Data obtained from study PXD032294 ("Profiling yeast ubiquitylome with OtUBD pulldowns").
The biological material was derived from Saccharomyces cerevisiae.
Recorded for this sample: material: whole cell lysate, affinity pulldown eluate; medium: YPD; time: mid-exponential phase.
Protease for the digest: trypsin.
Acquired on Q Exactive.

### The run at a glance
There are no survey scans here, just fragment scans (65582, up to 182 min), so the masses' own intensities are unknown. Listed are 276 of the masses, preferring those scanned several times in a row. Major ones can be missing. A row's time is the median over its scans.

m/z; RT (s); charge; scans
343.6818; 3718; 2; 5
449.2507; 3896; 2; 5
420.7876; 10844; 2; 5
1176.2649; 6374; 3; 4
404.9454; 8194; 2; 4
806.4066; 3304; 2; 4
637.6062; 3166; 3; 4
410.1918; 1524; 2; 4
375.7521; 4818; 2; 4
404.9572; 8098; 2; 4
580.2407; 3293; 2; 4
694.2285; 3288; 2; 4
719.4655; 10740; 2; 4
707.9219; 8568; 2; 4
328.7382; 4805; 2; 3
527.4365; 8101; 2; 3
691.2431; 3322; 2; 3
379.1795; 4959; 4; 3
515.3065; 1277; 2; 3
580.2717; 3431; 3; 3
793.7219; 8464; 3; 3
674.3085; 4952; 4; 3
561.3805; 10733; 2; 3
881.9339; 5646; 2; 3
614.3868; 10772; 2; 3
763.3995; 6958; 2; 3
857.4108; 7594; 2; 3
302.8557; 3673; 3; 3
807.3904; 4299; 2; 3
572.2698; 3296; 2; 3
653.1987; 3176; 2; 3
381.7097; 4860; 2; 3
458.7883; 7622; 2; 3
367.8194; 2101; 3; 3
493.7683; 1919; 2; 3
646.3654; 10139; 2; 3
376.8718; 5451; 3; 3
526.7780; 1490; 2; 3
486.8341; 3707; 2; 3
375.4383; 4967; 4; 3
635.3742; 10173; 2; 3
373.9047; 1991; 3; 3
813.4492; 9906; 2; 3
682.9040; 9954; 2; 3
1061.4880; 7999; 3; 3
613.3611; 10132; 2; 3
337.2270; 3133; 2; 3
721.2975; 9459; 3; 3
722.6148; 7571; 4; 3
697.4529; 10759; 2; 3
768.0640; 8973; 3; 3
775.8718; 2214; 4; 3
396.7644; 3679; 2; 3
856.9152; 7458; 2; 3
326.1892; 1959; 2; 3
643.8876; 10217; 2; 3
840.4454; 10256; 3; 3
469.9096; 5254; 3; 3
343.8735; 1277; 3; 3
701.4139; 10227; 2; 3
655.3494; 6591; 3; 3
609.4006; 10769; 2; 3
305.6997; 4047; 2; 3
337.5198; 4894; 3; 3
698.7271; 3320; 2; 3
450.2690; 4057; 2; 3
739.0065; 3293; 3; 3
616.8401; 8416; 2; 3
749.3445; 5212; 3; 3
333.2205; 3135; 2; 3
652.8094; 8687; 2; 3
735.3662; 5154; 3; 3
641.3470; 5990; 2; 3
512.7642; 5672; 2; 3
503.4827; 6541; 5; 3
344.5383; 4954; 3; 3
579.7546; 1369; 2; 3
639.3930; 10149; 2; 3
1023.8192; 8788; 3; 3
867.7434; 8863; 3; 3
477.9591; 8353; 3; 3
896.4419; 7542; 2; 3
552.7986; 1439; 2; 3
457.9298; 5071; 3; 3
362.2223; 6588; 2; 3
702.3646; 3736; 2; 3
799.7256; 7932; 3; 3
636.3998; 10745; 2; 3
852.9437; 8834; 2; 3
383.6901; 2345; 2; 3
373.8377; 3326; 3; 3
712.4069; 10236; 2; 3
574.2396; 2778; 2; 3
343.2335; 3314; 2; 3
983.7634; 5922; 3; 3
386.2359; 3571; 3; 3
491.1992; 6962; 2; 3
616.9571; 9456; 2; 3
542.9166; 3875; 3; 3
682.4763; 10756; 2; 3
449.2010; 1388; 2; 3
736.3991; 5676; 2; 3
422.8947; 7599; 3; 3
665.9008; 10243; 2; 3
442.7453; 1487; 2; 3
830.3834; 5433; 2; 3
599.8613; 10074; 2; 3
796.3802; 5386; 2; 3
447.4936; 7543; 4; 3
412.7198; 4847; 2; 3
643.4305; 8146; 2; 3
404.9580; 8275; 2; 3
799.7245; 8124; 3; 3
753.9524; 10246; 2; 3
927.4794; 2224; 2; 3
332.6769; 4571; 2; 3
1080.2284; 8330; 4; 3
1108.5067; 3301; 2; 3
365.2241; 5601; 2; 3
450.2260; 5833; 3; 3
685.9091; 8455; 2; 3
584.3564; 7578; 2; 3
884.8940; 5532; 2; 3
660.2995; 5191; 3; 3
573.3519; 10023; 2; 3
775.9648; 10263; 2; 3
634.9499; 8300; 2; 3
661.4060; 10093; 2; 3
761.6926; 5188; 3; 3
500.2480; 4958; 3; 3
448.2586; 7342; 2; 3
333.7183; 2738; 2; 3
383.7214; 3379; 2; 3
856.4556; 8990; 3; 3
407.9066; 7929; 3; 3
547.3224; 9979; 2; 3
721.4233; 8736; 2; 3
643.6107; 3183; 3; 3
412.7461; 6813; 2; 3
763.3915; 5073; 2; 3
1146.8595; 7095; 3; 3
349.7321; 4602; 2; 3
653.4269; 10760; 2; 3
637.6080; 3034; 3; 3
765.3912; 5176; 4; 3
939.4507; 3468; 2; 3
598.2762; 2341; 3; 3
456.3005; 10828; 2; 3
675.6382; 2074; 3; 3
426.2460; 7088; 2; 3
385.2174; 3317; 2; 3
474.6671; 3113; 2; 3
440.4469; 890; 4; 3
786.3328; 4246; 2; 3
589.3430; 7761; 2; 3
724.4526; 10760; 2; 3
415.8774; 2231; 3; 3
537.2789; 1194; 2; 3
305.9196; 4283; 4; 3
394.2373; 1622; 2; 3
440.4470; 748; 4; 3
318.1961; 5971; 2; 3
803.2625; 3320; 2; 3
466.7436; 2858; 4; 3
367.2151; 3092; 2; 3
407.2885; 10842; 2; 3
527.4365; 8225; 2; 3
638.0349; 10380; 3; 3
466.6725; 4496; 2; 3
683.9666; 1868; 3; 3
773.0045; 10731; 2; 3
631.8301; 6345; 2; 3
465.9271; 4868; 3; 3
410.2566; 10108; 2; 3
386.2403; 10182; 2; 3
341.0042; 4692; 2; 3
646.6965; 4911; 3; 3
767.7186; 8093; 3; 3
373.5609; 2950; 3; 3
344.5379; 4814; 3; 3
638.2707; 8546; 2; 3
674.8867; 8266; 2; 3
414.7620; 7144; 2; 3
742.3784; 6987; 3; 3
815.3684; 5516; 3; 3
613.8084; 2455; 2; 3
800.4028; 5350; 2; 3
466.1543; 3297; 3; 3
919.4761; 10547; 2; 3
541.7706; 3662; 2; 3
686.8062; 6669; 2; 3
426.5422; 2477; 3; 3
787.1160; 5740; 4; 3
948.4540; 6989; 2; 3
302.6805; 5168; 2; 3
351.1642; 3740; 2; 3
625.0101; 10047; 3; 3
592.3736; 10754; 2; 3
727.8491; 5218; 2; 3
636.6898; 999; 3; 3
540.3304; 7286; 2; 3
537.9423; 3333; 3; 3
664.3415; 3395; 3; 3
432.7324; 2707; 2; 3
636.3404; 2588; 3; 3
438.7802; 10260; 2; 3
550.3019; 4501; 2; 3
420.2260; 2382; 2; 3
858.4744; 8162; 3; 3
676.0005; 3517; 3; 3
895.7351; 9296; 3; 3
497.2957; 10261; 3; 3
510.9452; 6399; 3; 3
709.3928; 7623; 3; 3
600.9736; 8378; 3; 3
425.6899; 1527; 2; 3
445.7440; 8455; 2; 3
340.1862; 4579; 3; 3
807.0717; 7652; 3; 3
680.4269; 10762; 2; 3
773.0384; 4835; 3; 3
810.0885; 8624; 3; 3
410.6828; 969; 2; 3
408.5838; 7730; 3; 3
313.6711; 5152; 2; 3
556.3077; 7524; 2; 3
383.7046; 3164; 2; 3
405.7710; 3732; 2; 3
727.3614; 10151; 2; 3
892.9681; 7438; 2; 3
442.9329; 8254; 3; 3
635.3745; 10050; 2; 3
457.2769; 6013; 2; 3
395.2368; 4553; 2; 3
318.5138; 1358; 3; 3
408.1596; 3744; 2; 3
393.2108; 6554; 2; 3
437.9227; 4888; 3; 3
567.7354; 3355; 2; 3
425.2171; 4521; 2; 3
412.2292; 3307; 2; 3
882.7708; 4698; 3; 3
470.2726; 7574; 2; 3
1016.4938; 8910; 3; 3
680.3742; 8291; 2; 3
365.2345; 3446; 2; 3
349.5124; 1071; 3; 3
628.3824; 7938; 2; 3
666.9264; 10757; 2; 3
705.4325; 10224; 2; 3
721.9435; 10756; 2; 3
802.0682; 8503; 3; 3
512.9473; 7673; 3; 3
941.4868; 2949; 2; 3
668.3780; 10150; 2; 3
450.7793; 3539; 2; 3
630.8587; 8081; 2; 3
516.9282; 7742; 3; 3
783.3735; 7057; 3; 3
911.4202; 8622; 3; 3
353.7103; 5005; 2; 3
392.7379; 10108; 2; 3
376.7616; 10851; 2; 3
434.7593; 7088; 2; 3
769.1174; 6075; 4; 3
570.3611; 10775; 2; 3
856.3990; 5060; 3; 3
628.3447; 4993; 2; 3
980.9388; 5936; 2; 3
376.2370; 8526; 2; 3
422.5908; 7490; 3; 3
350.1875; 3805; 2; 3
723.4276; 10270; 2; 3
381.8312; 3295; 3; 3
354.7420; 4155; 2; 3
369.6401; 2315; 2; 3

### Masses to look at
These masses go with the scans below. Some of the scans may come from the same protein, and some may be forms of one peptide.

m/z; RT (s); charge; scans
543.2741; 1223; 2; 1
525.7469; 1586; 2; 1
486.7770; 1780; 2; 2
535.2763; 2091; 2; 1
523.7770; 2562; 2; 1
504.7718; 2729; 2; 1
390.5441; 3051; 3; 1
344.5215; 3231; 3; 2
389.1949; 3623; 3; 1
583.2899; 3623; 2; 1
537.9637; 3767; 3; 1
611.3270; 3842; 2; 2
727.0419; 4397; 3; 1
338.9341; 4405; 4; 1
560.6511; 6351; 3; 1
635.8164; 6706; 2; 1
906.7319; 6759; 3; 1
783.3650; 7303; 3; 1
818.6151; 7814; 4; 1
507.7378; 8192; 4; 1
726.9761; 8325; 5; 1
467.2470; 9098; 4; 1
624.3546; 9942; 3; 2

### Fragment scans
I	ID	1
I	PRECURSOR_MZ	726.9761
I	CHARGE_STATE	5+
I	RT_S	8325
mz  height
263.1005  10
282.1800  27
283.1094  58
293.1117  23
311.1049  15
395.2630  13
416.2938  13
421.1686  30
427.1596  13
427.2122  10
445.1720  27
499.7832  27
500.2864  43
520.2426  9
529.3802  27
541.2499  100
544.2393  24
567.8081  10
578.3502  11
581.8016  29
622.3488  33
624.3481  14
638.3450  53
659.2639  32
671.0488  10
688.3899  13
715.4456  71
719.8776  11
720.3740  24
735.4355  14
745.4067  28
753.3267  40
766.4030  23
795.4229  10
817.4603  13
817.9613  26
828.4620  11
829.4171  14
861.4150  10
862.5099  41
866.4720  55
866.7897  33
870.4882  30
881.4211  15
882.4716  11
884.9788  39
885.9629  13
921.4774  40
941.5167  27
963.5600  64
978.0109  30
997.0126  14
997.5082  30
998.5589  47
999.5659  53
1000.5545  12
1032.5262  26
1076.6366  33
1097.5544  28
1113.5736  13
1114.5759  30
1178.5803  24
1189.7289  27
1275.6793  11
Best candidate: HAFANPDKPALIYEADDESDNKIITFGELLRK [firm, 99%]
Annotated peaks:
* 282.1800 = internal PAL
* 395.2630 = internal PALI
* 416.2938 = y3
* 427.2122 = b4
* 529.3802 = y4
* 541.2499 = b5
* 581.8016 = b11(2+)
* 622.3488 = internal PDKPAL
* 638.3450 = b12(2+)
* 715.4456 = y6
* 719.8776 = b13(2+)
* 753.3267 = b7
* 817.4603 = y14(2+)
* 817.9613 = y14(2+)+i
* 862.5099 = y7
* 881.4211 = b8
* 963.5600 = y8
* 997.0126 = y17(2+)
* 997.5082 = y17(2+)+i
* 1032.5262 = y18(2+)
* 1076.6366 = y9
* 1178.5803 = y20(2+)
* 1189.7289 = y10
* 1275.6793 = b12

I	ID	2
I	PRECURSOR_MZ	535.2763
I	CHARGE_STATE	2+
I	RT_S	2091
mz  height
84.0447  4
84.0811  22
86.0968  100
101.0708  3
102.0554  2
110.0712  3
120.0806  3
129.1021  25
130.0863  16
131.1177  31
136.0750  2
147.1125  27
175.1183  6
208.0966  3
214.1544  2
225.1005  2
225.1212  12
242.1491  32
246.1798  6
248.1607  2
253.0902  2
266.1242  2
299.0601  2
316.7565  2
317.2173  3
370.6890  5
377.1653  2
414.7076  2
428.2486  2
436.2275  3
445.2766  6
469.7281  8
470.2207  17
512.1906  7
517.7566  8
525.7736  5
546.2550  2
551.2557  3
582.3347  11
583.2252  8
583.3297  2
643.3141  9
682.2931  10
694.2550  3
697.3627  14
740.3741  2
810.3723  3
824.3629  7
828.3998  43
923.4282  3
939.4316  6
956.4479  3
Best candidate: LQMDHQAVK [firm, 99%]
Annotated peaks:
* 84.0447 = imm Q-NH3
* 84.0811 = imm K-NH3
* 86.0968 = imm L/I
* 101.0708 = imm Q
* 110.0712 = imm H
* 129.1021 = y1-H2O
* 130.0863 = y1-NH3
* 147.1125 = y1
* 214.1544 = a2
* 225.1212 = b2-NH3
* 242.1491 = b2
* 246.1798 = y2
* 253.0902 = internal DH
* 266.1242 = internal HQ
* 317.2173 = y3
* 377.1653 = b6(2+)
* 414.7076 = y7(2+)
* 428.2486 = y4-NH3
* 436.2275 = internal HQAV
* 445.2766 = y4
* 469.7281 = y8-H2O(2+)
* 470.2207 = y8-NH3(2+)
* 512.1906 = internal QMDH
* 582.3347 = y5
* 697.3627 = y6
* 824.3629 = b7
* 828.3998 = y7
* 923.4282 = b8
* 939.4316 = y8-NH3
* 956.4479 = y8

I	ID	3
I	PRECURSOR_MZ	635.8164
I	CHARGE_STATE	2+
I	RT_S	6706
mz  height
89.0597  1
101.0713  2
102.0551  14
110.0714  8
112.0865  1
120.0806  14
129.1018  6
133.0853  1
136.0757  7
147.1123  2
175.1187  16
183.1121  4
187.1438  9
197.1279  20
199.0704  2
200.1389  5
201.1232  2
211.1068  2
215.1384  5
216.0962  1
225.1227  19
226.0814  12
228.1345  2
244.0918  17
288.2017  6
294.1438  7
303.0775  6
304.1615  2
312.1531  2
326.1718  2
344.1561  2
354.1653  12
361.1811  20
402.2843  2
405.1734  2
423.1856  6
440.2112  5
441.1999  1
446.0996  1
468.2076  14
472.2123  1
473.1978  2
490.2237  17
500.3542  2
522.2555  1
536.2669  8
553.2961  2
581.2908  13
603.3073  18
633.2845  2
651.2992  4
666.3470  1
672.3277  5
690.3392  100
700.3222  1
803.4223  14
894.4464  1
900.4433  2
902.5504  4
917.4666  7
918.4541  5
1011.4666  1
Best candidate: [Gln->pyro-Glu]-QLENISLEGER [firm, 99%]
Annotated peaks:
* 101.0713 = imm Q
* 102.0551 = imm E
* 112.0865 = imm R-NH3
* 175.1187 = y1
* 183.1121 = internal IS-H2O
* 197.1279 = a2
* 200.1389 = internal NI-CO
* 201.1232 = internal IS
* 216.0962 = internal EN-CO
* 225.1227 = b2
* 226.0814 = internal EN-H2O
* 228.1345 = internal NI
* 244.0918 = internal EN
* 304.1615 = y2
* 326.1718 = a3
* 344.1561 = y3-NH3
* 354.1653 = b3
* 361.1811 = y3
* 440.2112 = a4
* 468.2076 = b4
* 472.2123 = y4-H2O
* 473.1978 = y4-NH3
* 490.2237 = y4
* 553.2961 = a5
* 581.2908 = b5
* 603.3073 = y5
* 651.2992 = b6-NH3
* 672.3277 = y6-H2O
* 690.3392 = y6
* 803.4223 = y7
* 900.4433 = y8-NH3
* 917.4666 = y8

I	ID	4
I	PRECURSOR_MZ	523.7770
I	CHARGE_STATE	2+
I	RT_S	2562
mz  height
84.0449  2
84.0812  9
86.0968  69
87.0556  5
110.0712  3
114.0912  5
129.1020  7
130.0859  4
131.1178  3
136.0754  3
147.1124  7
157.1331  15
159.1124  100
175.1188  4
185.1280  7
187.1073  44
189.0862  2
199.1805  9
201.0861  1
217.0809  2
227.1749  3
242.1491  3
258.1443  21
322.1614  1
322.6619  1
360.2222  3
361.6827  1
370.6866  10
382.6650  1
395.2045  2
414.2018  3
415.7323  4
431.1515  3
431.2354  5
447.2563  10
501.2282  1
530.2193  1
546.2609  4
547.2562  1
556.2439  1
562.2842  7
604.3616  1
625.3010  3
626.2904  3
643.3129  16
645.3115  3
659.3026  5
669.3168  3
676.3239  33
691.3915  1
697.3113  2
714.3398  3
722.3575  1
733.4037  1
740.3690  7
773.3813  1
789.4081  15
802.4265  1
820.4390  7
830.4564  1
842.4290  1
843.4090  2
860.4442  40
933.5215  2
Best candidate: SVALNDSNVK [firm, 99%]
Annotated peaks:
* 84.0812 = imm K-NH3
* 86.0968 = imm L/I
* 87.0556 = imm N
* 129.1020 = y1-H2O
* 130.0859 = y1-NH3
* 147.1124 = y1
* 157.1331 = internal AL-CO
* 159.1124 = a2
* 185.1280 = internal AL
* 187.1073 = b2
* 258.1443 = b3
* 360.2222 = y3
* 395.2045 = y7(2+)
* 431.1515 = internal NDSN
* 447.2563 = y4
* 562.2842 = y5
* 659.3026 = y6-NH3
* 669.3168 = b7-H2O
* 676.3239 = y6
* 789.4081 = y7
* 842.4290 = y8-H2O
* 860.4442 = y8

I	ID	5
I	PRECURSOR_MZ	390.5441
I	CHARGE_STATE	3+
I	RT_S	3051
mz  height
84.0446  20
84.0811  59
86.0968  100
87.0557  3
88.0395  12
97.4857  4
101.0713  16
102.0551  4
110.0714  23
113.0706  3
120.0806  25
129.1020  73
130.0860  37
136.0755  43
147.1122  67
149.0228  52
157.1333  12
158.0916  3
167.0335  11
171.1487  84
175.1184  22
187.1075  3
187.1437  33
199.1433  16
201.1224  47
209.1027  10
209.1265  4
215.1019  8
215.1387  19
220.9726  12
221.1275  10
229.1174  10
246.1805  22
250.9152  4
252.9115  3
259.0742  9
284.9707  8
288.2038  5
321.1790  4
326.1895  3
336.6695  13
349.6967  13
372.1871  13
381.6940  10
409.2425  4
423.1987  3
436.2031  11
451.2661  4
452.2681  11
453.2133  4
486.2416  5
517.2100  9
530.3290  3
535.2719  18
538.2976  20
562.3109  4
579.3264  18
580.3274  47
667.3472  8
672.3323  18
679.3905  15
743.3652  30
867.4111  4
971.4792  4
Best candidate: VVDIAHVDSSK [firm, 99%]
Annotated peaks:
* 84.0811 = imm K-NH3
* 86.0968 = imm L/I
* 88.0395 = imm D
* 110.0714 = imm H
* 129.1020 = y1-H2O
* 130.0860 = y1-NH3
* 147.1122 = y1
* 171.1487 = a2
* 199.1433 = b2
* 321.1790 = y3
* 336.6695 = y6(2+)
* 372.1871 = y7(2+)
* 409.2425 = b4-H2O
* 423.1987 = internal AHVD
* 436.2031 = y4
* 486.2416 = y9(2+)
* 535.2719 = y5
* 672.3323 = y6
* 743.3652 = y7
* 971.4792 = y9

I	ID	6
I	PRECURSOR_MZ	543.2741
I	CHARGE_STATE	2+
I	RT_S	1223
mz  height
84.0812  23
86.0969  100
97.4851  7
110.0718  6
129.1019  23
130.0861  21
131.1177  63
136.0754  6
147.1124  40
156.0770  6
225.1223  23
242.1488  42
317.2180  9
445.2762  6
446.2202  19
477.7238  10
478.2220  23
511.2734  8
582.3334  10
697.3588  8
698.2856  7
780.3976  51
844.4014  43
Compared with scan 2, the neutral mass is about 16.00 Da heavier. Recurring here: that scan's b2, y1, y3, y4, y5 and y6. Shifted by that mass: scan 2's y7 to 844.4014.
Best candidate: LQM[Oxidation]DHQAVK [firm, 99%]
Annotated peaks:
* 84.0812 = imm K-NH3
* 86.0969 = imm L/I
* 110.0718 = imm H
* 129.1019 = y1-H2O
* 130.0861 = y1-NH3
* 147.1124 = y1
* 225.1223 = b2-NH3
* 242.1488 = b2
* 317.2180 = y3
* 445.2762 = y4
* 477.7238 = y8-H2O(2+)
* 478.2220 = y8-NH3(2+)
* 511.2734 = parent-CH4SO(2+)
* 582.3334 = y5
* 697.3588 = y6
* 780.3976 = y7-CH4SO
* 844.4014 = y7

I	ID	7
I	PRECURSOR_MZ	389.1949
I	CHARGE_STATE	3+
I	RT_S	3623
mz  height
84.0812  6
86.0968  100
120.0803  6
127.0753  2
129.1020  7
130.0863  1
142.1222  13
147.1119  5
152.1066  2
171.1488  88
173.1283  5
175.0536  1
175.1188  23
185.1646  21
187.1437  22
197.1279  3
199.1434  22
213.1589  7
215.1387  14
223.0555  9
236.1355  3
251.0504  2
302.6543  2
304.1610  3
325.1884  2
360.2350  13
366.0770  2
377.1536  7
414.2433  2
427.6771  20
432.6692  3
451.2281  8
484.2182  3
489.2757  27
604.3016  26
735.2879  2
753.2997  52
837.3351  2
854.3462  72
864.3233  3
Best candidate: VVITC[Methylthio]DEGKR [firm, 99%]
Annotated peaks:
* 84.0812 = imm K-NH3
* 86.0968 = imm L/I
* 171.1488 = a2
* 175.1188 = y1
* 185.1646 = internal VI-CO
* 187.1437 = internal IT-CO
* 197.1279 = internal IT-H2O
* 199.1434 = b2
* 213.1589 = internal VI
* 215.1387 = internal IT
* 223.0555 = internal TC[Methylthio]-CO
* 236.1355 = y4-H2O(2+)
* 251.0504 = internal TC[Methylthio]
* 302.6543 = y5(2+)
* 360.2350 = y3
* 366.0770 = internal TC[Methylthio]D
* 377.1536 = y6(2+)
* 427.6771 = y7(2+)
* 484.2182 = y8(2+)
* 489.2757 = y4
* 604.3016 = y5
* 735.2879 = y6-H2O
* 753.2997 = y6
* 854.3462 = y7

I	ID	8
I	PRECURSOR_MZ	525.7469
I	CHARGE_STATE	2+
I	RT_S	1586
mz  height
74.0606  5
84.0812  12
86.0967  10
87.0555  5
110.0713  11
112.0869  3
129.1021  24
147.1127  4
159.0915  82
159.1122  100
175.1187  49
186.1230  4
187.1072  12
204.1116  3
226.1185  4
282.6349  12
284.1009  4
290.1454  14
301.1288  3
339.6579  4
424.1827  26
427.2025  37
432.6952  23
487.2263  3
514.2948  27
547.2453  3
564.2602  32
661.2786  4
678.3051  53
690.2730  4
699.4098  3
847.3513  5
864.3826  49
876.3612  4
Best candidate: SVWNHHDR [firm, 99%]
Annotated peaks:
* 87.0555 = imm N
* 110.0713 = imm H
* 112.0869 = imm R-NH3
* 159.0915 = imm W
* 159.1122 = a2
* 175.1187 = y1
* 187.1072 = b2
* 282.6349 = y4(2+)
* 290.1454 = y2
* 301.1288 = internal WN
* 339.6579 = y5(2+)
* 424.1827 = y6-NH3(2+)
* 427.2025 = y3
* 432.6952 = y6(2+)
* 487.2263 = b4
* 564.2602 = y4
* 661.2786 = y5-NH3
* 678.3051 = y5
* 847.3513 = y6-NH3
* 864.3826 = y6

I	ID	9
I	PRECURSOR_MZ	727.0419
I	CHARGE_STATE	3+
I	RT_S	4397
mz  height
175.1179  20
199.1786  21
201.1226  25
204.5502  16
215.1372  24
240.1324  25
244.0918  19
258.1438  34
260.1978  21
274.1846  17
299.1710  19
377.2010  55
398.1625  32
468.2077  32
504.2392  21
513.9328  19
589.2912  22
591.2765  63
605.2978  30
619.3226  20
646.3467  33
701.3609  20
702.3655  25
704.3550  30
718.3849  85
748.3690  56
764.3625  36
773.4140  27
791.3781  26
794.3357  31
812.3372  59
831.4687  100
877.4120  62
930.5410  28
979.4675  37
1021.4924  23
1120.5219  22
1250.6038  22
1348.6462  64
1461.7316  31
Best candidate: KYQNAIIVEDKEELETEK [firm, 99%]
Annotated peaks:
* 258.1438 = y2-H2O
* 299.1710 = internal NAI
* 377.2010 = y3
* 605.2978 = b5
* 619.3226 = y5
* 701.3609 = b6-NH3
* 718.3849 = b6
* 748.3690 = y6
* 831.4687 = b7
* 877.4120 = y7
* 930.5410 = b8
* 1120.5219 = y9
* 1348.6462 = y11
* 1461.7316 = y12

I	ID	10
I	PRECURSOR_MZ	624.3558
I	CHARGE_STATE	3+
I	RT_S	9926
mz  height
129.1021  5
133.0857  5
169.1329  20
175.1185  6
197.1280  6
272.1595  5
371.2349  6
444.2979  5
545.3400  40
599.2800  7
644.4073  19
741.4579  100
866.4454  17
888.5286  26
Best candidate: IGPMEAIATVFPVTGLVR [good, 90%]
Annotated peaks:
* 169.1329 = internal PV-CO
* 175.1185 = y1
* 197.1280 = internal PV
* 272.1595 = internal ATV
* 371.2349 = y7(2+)
* 444.2979 = y4
* 545.3400 = y5
* 599.2800 = b6
* 644.4073 = y6
* 741.4579 = y7
* 866.4454 = b9-H2O
* 888.5286 = y8

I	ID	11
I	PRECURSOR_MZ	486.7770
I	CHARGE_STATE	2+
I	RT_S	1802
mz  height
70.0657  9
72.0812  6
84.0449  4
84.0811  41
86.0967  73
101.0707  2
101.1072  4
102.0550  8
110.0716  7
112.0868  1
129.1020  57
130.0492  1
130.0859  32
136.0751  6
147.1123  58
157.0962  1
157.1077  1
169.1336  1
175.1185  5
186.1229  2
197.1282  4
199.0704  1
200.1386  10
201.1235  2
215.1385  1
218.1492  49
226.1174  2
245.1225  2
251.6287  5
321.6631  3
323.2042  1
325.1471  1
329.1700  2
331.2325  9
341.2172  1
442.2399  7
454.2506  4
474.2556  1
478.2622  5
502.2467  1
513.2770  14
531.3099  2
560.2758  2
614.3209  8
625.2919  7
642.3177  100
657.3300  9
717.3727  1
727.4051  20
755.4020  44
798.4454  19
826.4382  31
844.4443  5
Best candidate: RVGEAEIAK [firm, 99%]
Annotated peaks:
* 72.0812 = imm V
* 84.0449 = imm E-H2O
* 84.0811 = imm K-NH3
* 86.0967 = imm L/I
* 101.1072 = imm K
* 102.0550 = imm E
* 112.0868 = imm R-NH3
* 129.1020 = y1-H2O
* 130.0859 = y1-NH3
* 147.1123 = y1
* 157.0962 = internal VG
* 200.1386 = y2-H2O
* 201.1235 = y2-NH3
* 218.1492 = y2
* 321.6631 = b6(2+)
* 331.2325 = y3
* 442.2399 = b4
* 478.2622 = parent-NH3(2+)
* 513.2770 = b5
* 531.3099 = y5
* 614.3209 = a6
* 625.2919 = b6-NH3
* 642.3177 = b6
* 717.3727 = y7
* 727.4051 = a7
* 755.4020 = b7
* 798.4454 = a8
* 826.4382 = b8

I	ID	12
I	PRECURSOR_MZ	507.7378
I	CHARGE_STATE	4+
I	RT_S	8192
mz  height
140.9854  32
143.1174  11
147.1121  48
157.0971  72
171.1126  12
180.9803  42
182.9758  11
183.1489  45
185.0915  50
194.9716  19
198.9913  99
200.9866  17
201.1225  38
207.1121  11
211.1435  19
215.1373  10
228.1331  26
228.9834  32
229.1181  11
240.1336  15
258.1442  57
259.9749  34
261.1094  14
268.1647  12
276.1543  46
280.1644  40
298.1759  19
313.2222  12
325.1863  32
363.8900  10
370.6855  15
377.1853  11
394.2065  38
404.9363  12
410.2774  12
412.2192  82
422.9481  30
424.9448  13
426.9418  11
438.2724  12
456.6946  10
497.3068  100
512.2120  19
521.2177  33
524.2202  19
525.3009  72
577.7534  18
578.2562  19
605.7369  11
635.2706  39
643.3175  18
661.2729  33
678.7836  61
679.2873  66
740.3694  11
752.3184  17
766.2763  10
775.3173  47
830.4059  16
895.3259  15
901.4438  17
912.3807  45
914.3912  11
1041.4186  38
Best candidate: SPLGGIFSDIEHNHC[Methylthio]VEK [firm, 99%]
Annotated peaks:
* 143.1174 = internal LG-CO
* 147.1121 = y1
* 157.0971 = a2
* 171.1126 = internal LG
* 183.1489 = internal PL-CO
* 185.0915 = b2
* 201.1225 = internal DI-CO
* 211.1435 = internal PL
* 228.1331 = internal LGG
* 229.1181 = internal DI
* 258.1442 = y2-H2O
* 268.1647 = internal PLG
* 276.1543 = y2
* 280.1644 = b3-H2O
* 298.1759 = b3
* 325.1863 = internal PLGG
* 394.2065 = b5-H2O
* 412.2192 = b5
* 438.2724 = internal PLGGI
* 456.6946 = y7(2+)
* 497.3068 = a6
* 512.2120 = y8-H2O(2+)
* 521.2177 = y8(2+)
* 524.2202 = y4
* 525.3009 = b6
* 577.7534 = y9(2+)
* 578.2562 = y9(2+)+i
* 635.2706 = y10(2+)
* 661.2729 = y5
* 678.7836 = y11(2+)
* 679.2873 = y11(2+)+i
* 752.3184 = y12(2+)
* 775.3173 = y6
* 912.3807 = y7
* 1041.4186 = y8

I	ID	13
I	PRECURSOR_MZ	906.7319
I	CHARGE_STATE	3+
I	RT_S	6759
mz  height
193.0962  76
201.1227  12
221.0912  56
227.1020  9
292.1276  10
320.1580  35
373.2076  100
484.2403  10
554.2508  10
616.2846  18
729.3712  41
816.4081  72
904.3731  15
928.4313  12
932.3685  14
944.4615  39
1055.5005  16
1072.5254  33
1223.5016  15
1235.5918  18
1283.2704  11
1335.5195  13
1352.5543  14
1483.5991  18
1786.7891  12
Best candidate: GYVTDMQHYQEMYQQSINEPEK [firm, 99%]
Annotated peaks:
* 193.0962 = a2
* 201.1227 = internal VT
* 221.0912 = b2
* 227.1020 = internal EP
* 292.1276 = internal YQ
* 320.1580 = b3
* 373.2076 = y3
* 484.2403 = y4-H2O
* 616.2846 = y5
* 729.3712 = y6
* 816.4081 = y7
* 944.4615 = y8
* 1055.5005 = y9-NH3
* 1072.5254 = y9
* 1223.5016 = b10
* 1235.5918 = y10
* 1335.5195 = b11-NH3
* 1352.5543 = b11
* 1483.5991 = b12
* 1786.7891 = y14

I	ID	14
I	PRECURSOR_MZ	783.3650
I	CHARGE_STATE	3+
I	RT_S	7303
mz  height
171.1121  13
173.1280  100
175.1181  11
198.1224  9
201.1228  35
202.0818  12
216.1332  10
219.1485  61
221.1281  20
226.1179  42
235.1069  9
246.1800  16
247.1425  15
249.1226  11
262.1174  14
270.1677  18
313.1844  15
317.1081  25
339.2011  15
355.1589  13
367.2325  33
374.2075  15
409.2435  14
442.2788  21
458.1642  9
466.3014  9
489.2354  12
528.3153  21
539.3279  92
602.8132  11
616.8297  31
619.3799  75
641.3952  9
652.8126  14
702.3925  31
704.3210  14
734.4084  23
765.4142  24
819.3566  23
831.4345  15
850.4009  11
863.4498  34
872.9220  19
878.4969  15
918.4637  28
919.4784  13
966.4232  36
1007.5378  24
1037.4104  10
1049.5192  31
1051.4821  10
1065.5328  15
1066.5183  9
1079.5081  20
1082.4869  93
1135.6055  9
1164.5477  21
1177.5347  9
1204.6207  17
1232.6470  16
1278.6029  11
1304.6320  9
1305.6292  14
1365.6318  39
Best candidate: no peptide assigned

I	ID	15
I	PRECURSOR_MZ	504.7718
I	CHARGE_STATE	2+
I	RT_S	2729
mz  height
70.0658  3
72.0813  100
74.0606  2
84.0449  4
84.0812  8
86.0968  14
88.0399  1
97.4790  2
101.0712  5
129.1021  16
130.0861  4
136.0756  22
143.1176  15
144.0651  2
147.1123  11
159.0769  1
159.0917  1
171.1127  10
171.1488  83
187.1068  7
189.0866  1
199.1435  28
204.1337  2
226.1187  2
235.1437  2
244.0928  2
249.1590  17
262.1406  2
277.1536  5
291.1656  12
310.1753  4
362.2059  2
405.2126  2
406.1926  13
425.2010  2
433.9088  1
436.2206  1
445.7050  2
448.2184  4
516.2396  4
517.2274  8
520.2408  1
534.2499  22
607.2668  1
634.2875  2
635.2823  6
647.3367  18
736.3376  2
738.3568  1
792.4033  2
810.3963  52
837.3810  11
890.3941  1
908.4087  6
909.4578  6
Best candidate: VVYIQDSGK [firm, 99%]
Annotated peaks:
* 72.0813 = imm V
* 84.0449 = imm Q-NH3
* 84.0812 = imm K-NH3
* 86.0968 = imm L/I
* 88.0399 = imm D
* 101.0712 = imm Q
* 129.1021 = y1-H2O
* 130.0861 = y1-NH3
* 136.0756 = imm Y
* 147.1123 = y1
* 171.1488 = a2
* 187.1068 = y2-NH3
* 199.1435 = b2
* 204.1337 = y2
* 244.0928 = internal QD
* 249.1590 = internal YI-CO
* 277.1536 = internal YI
* 291.1656 = y3
* 362.2059 = b3
* 405.2126 = internal YIQ
* 406.1926 = y4
* 516.2396 = y5-H2O
* 517.2274 = y5-NH3
* 520.2408 = internal YIQD
* 534.2499 = y5
* 647.3367 = y6
* 810.3963 = y7
* 909.4578 = y8

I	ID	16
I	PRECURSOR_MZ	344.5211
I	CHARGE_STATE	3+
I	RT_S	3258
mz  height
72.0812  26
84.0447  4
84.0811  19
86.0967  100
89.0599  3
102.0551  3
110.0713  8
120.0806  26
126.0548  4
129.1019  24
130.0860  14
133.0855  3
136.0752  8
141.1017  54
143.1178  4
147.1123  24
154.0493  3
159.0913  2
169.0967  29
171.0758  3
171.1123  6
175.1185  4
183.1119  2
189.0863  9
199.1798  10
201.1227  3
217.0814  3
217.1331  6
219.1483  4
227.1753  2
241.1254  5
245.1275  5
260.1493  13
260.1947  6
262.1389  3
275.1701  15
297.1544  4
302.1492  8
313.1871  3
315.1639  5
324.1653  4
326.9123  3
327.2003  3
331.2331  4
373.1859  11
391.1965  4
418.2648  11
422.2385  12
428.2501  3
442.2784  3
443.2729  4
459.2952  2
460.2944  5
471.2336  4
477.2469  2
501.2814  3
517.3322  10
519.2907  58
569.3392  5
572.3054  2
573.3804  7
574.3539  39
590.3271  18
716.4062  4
Best candidate: SEVFSHVVK [good, 95%]
Annotated peaks:
* 72.0812 = imm V
* 84.0447 = imm E-H2O
* 84.0811 = imm K-NH3
* 102.0551 = imm E
* 110.0713 = imm H
* 120.0806 = imm F
* 129.1019 = y1-H2O
* 130.0860 = y1-NH3
* 147.1123 = y1
* 189.0863 = a2
* 217.0814 = b2
* 569.3392 = y5
* 716.4062 = y6

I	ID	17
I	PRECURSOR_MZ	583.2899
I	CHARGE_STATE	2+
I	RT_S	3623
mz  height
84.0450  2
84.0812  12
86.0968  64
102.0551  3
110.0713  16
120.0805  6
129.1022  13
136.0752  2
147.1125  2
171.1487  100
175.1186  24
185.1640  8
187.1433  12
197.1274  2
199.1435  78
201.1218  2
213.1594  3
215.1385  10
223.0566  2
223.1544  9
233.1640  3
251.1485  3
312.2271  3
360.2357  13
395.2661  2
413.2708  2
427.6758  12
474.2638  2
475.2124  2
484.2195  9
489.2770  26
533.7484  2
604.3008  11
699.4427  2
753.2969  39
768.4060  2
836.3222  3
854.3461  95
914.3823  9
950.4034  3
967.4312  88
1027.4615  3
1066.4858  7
Same neutral mass as scan 7, in a different charge state and at about the same time. Recurring here: that scan's y1, y3, y4, y5, y6, y7, y7(2+) and y8(2+).
Best candidate: VVITC[Methylthio]DEGKR [firm, 99%]
Annotated peaks:
* 84.0450 = imm E-H2O
* 84.0812 = imm K-NH3
* 86.0968 = imm L/I
* 102.0551 = imm E
* 171.1487 = a2
* 175.1186 = y1
* 185.1640 = internal VI-CO
* 187.1433 = internal IT-CO
* 197.1274 = internal IT-H2O
* 199.1435 = b2
* 213.1594 = internal VI
* 215.1385 = internal IT
* 312.2271 = b3
* 360.2357 = y3
* 395.2661 = b4-H2O
* 413.2708 = b4
* 427.6758 = y7(2+)
* 475.2124 = y8-H2O(2+)
* 484.2195 = y8(2+)
* 489.2770 = y4
* 533.7484 = y9(2+)
* 604.3008 = y5
* 753.2969 = y6
* 854.3461 = y7
* 950.4034 = y8-NH3
* 967.4312 = y8
* 1066.4858 = y9

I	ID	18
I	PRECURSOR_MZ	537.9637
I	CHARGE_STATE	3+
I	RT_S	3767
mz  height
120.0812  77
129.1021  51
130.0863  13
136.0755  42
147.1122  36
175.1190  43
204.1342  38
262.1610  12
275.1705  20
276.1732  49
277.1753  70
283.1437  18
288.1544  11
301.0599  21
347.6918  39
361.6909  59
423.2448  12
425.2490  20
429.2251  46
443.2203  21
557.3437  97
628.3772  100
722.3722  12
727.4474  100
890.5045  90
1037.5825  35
Best candidate: HKATHFYVAPTALR [good, 90%]
Annotated peaks:
* 120.0812 = imm F
* 136.0755 = imm Y
* 175.1190 = y1
* 288.1544 = b5(2+)
* 361.6909 = b6(2+)
* 443.2203 = b7(2+)
* 557.3437 = y5
* 628.3772 = y6
* 722.3722 = b6
* 727.4474 = y7
* 890.5045 = y8
* 1037.5825 = y9

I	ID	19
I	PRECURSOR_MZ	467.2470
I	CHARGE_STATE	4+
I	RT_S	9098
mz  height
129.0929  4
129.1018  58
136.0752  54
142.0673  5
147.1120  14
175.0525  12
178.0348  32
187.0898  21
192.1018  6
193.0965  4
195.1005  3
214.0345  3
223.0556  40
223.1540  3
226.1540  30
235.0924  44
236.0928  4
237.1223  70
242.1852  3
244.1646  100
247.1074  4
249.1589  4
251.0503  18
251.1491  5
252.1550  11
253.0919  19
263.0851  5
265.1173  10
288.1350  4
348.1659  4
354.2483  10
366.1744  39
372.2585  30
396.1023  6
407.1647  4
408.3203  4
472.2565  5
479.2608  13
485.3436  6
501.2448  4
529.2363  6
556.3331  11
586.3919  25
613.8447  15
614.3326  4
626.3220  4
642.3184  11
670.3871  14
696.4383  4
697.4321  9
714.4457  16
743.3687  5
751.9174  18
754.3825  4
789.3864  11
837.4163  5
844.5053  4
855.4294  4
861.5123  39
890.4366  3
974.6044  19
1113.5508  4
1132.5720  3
Best candidate: IC[Methylthio]TYIDHLFQTIKPK [firm, 99%]
Annotated peaks:
* 129.1018 = y1-H2O
* 136.0752 = imm Y
* 147.1120 = y1
* 223.0556 = internal C[Methylthio]T-CO
* 223.1540 = internal HL-CO
* 226.1540 = y2-H2O
* 235.0924 = a2
* 237.1223 = internal TY-CO
* 242.1852 = internal IK
* 244.1646 = y2
* 247.1074 = internal TY-H2O
* 251.0503 = internal C[Methylthio]T
* 251.1491 = internal HL
* 253.0919 = internal DH
* 263.0851 = b2
* 265.1173 = internal TY
* 354.2483 = y3-H2O
* 366.1744 = internal IDH
* 372.2585 = y3
* 479.2608 = internal IDHL
* 485.3436 = y4
* 529.2363 = internal YIDH
* 556.3331 = y9(2+)
* 586.3919 = y5
* 613.8447 = y10(2+)
* 670.3871 = y11(2+)
* 696.4383 = y6-H2O
* 714.4457 = y6
* 751.9174 = y12(2+)
* 861.5123 = y7
* 974.6044 = y8

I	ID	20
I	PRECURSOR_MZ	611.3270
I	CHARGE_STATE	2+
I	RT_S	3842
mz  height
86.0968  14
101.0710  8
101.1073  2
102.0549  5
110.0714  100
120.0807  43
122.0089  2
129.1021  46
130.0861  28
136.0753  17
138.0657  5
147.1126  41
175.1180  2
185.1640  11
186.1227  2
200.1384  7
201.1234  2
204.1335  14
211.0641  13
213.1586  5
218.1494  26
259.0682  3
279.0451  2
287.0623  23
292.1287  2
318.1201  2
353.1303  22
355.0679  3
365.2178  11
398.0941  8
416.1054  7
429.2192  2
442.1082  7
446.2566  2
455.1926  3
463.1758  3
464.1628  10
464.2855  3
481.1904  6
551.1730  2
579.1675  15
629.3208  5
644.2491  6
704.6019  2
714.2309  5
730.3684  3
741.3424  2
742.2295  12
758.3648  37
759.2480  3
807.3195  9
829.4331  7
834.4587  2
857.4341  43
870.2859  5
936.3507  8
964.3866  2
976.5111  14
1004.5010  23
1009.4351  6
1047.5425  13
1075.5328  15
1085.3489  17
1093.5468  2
Best candidate: RLTEEEVFAK [firm, 99%]
Annotated peaks:
* 86.0968 = imm L/I
* 101.1073 = imm K
* 102.0549 = imm E
* 120.0807 = imm F
* 129.1021 = y1-H2O
* 130.0861 = y1-NH3
* 147.1126 = y1
* 200.1384 = y2-H2O
* 201.1234 = y2-NH3
* 218.1494 = y2
* 365.2178 = y3
* 429.2192 = b7(2+)
* 464.2855 = y4
* 629.3208 = b5
* 730.3684 = a6
* 741.3424 = b6-NH3
* 758.3648 = b6
* 829.4331 = a7
* 857.4341 = b7
* 976.5111 = a8
* 1004.5010 = b8
* 1047.5425 = a9
* 1075.5328 = b9
Probably mixed in: HC[Methylthio]EYYQC[Methylthio]GK (2+, m/z 611.71): y2 204.1335, b2 287.0623, y3 353.1303, b3 416.1054, y4 481.1904, b4 579.1675, y5 644.2491, b5 742.2295, y6 807.3195, b6 870.2859, y7 936.3507, y8 1085.3489

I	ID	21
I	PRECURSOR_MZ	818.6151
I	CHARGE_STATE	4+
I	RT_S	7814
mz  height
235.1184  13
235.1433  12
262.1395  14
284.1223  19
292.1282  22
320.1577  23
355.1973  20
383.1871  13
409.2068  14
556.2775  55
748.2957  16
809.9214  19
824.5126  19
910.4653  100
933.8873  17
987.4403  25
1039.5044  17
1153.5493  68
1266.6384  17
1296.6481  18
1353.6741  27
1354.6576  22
Best candidate: GYVTDMQHYQEM[Oxidation]YQQSINEPEKFFDK [tentative, 45%]; or GYVTDM[Oxidation]QHYQEMYQQSINEPEKFFDK [tentative, 45%]
Annotated peaks under the best match:
* 262.1395 = y2
* 292.1282 = internal YQ
* 320.1577 = b3
* 355.1973 = internal PEK
* 409.2068 = y3
* 556.2775 = y4
* 910.4653 = y7
* 1039.5044 = y8
* 1153.5493 = y9
* 1266.6384 = y10
* 1353.6741 = y11

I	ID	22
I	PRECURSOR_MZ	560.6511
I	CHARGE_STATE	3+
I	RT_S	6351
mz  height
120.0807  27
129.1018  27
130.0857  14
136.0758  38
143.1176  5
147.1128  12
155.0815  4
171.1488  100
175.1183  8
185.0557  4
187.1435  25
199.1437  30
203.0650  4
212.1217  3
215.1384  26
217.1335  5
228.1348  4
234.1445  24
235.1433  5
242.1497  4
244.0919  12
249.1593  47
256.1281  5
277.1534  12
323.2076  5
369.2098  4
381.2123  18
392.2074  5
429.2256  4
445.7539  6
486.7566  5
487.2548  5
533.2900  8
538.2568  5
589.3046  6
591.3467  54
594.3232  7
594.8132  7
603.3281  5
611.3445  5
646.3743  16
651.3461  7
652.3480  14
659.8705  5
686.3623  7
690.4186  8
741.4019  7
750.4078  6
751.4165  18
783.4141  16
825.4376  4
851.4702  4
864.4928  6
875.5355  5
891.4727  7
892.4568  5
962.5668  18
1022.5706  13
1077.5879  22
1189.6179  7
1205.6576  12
Relative to scan 15, this peptide measures about 671.40 Da heavier. Recurring here: scan 15's b2 and y1. Moved by the same mass: that scan's y2 to 875.5355 (y8 here), y3 to 962.5668 (y9 here), y4 to 1077.5879 (y10 here), y5 to 1205.6576 (y11 here).
Best candidate: VVYIQDSGKVPIFSK [firm, 99%]
Annotated peaks:
* 120.0807 = imm F
* 129.1018 = y1-H2O
* 130.0857 = y1-NH3
* 136.0758 = imm Y
* 147.1128 = y1
* 171.1488 = a2
* 185.0557 = internal DS-H2O
* 199.1437 = b2
* 203.0650 = internal DS
* 234.1445 = y2
* 242.1497 = internal IQ
* 244.0919 = internal QD
* 249.1593 = internal YI-CO
* 277.1534 = internal YI
* 381.2123 = y3
* 486.7566 = b9-H2O(2+)
* 487.2548 = b9-NH3(2+)
* 591.3467 = y5
* 594.3232 = y11-H2O(2+)
* 594.8132 = y11-NH3(2+)
* 603.3281 = y11(2+)
* 659.8705 = y12(2+)
* 690.4186 = y6
* 741.4019 = y13(2+)
* 875.5355 = y8
* 962.5668 = y9
* 1077.5879 = y10
* 1205.6576 = y11

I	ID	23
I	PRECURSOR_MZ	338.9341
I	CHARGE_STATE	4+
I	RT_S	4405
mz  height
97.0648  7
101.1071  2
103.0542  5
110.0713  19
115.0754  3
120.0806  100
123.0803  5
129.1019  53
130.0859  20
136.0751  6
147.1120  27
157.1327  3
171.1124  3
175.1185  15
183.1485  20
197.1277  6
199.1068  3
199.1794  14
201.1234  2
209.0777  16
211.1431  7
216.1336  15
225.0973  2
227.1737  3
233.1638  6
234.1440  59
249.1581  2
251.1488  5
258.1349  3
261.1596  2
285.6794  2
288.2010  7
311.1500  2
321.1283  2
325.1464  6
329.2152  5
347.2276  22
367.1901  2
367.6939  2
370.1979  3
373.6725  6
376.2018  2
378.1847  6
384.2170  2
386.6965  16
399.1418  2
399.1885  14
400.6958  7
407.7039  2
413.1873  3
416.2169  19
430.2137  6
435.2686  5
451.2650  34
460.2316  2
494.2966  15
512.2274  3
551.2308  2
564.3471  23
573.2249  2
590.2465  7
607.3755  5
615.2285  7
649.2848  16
Best candidate: NM[Oxidation]HLHPLFLSK [firm, 99%]
Annotated peaks:
* 101.1071 = imm K
* 110.0713 = imm H
* 120.0806 = imm F
* 129.1019 = y1-H2O
* 130.0859 = y1-NH3
* 147.1120 = y1
* 183.1485 = internal PL-CO
* 201.1234 = internal LS
* 211.1431 = internal PL
* 216.1336 = y2-H2O
* 233.1638 = internal LF-CO
* 234.1440 = y2
* 251.1488 = internal HL
* 261.1596 = internal LF
* 325.1464 = b5(2+)
* 329.2152 = y3-H2O
* 347.2276 = y3
* 373.6725 = b6(2+)
* 399.1418 = b3
* 430.2137 = b7(2+)
* 494.2966 = y4
* 512.2274 = b4
* 607.3755 = y5
* 649.2848 = b5

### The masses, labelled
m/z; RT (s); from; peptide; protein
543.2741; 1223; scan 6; LQM[Oxidation]DHQAVK; XRN1
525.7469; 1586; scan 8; SVWNHHDR; ACS2
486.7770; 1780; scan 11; RVGEAEIAK; ACS2
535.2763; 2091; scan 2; LQMDHQAVK; XRN1
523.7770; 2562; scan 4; SVALNDSNVK; RRP42
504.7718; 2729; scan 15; VVYIQDSGK; XRN1
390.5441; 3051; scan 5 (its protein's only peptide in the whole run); VVDIAHVDSSK; RAM1 (rests on one peptide)
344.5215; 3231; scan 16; SEVFSHVVK; ADH3
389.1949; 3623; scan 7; VVITC[Methylthio]DEGKR; ACS2
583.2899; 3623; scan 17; VVITC[Methylthio]DEGKR; ACS2
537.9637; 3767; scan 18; HKATHFYVAPTALR; ACS2
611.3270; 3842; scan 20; RLTEEEVFAK; XRN1
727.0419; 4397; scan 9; KYQNAIIVEDKEELETEK; XRN1
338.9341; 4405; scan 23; NM[Oxidation]HLHPLFLSK; XRN1
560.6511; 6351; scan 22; VVYIQDSGKVPIFSK; XRN1
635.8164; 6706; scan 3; [Gln->pyro-Glu]-QLENISLEGER; XRN1
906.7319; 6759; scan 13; GYVTDMQHYQEMYQQSINEPEK; ACS2
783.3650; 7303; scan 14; unlabelled; -
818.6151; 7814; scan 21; GYVTDMQHYQEM[Oxidation]YQQSINEPEKFFDK (site uncertain); ACS2
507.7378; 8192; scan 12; SPLGGIFSDIEHNHC[Methylthio]VEK; XRN1
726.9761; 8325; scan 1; HAFANPDKPALIYEADDESDNKIITFGELLRK; ACS2
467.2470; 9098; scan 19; IC[Methylthio]TYIDHLFQTIKPK; XRN1
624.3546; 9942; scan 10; IGPMEAIATVFPVTGLVR; XRN1

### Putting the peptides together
- Scans 1, 7, 8, 11, 13, 17, 18 and 21: 7 peptides of Acetyl-coenzyme A synthetase 2 (ACS2, P52910). These scans cover residues 32-57, 100-131, 197-206, 363-376, 380-388 and 492-499 of its 683 residues.
- Scans 2, 3, 6, 9, 10, 12, 15, 19, 20, 22 and 23: 10 peptides of 5'-3' exoribonuclease 1 (XRN1, P22147). These scans cover residues 54-78, 363-373, 484-501, 691-708, 861-878, 972-980, 990-1000 and 1171-1185 of its 1528 residues.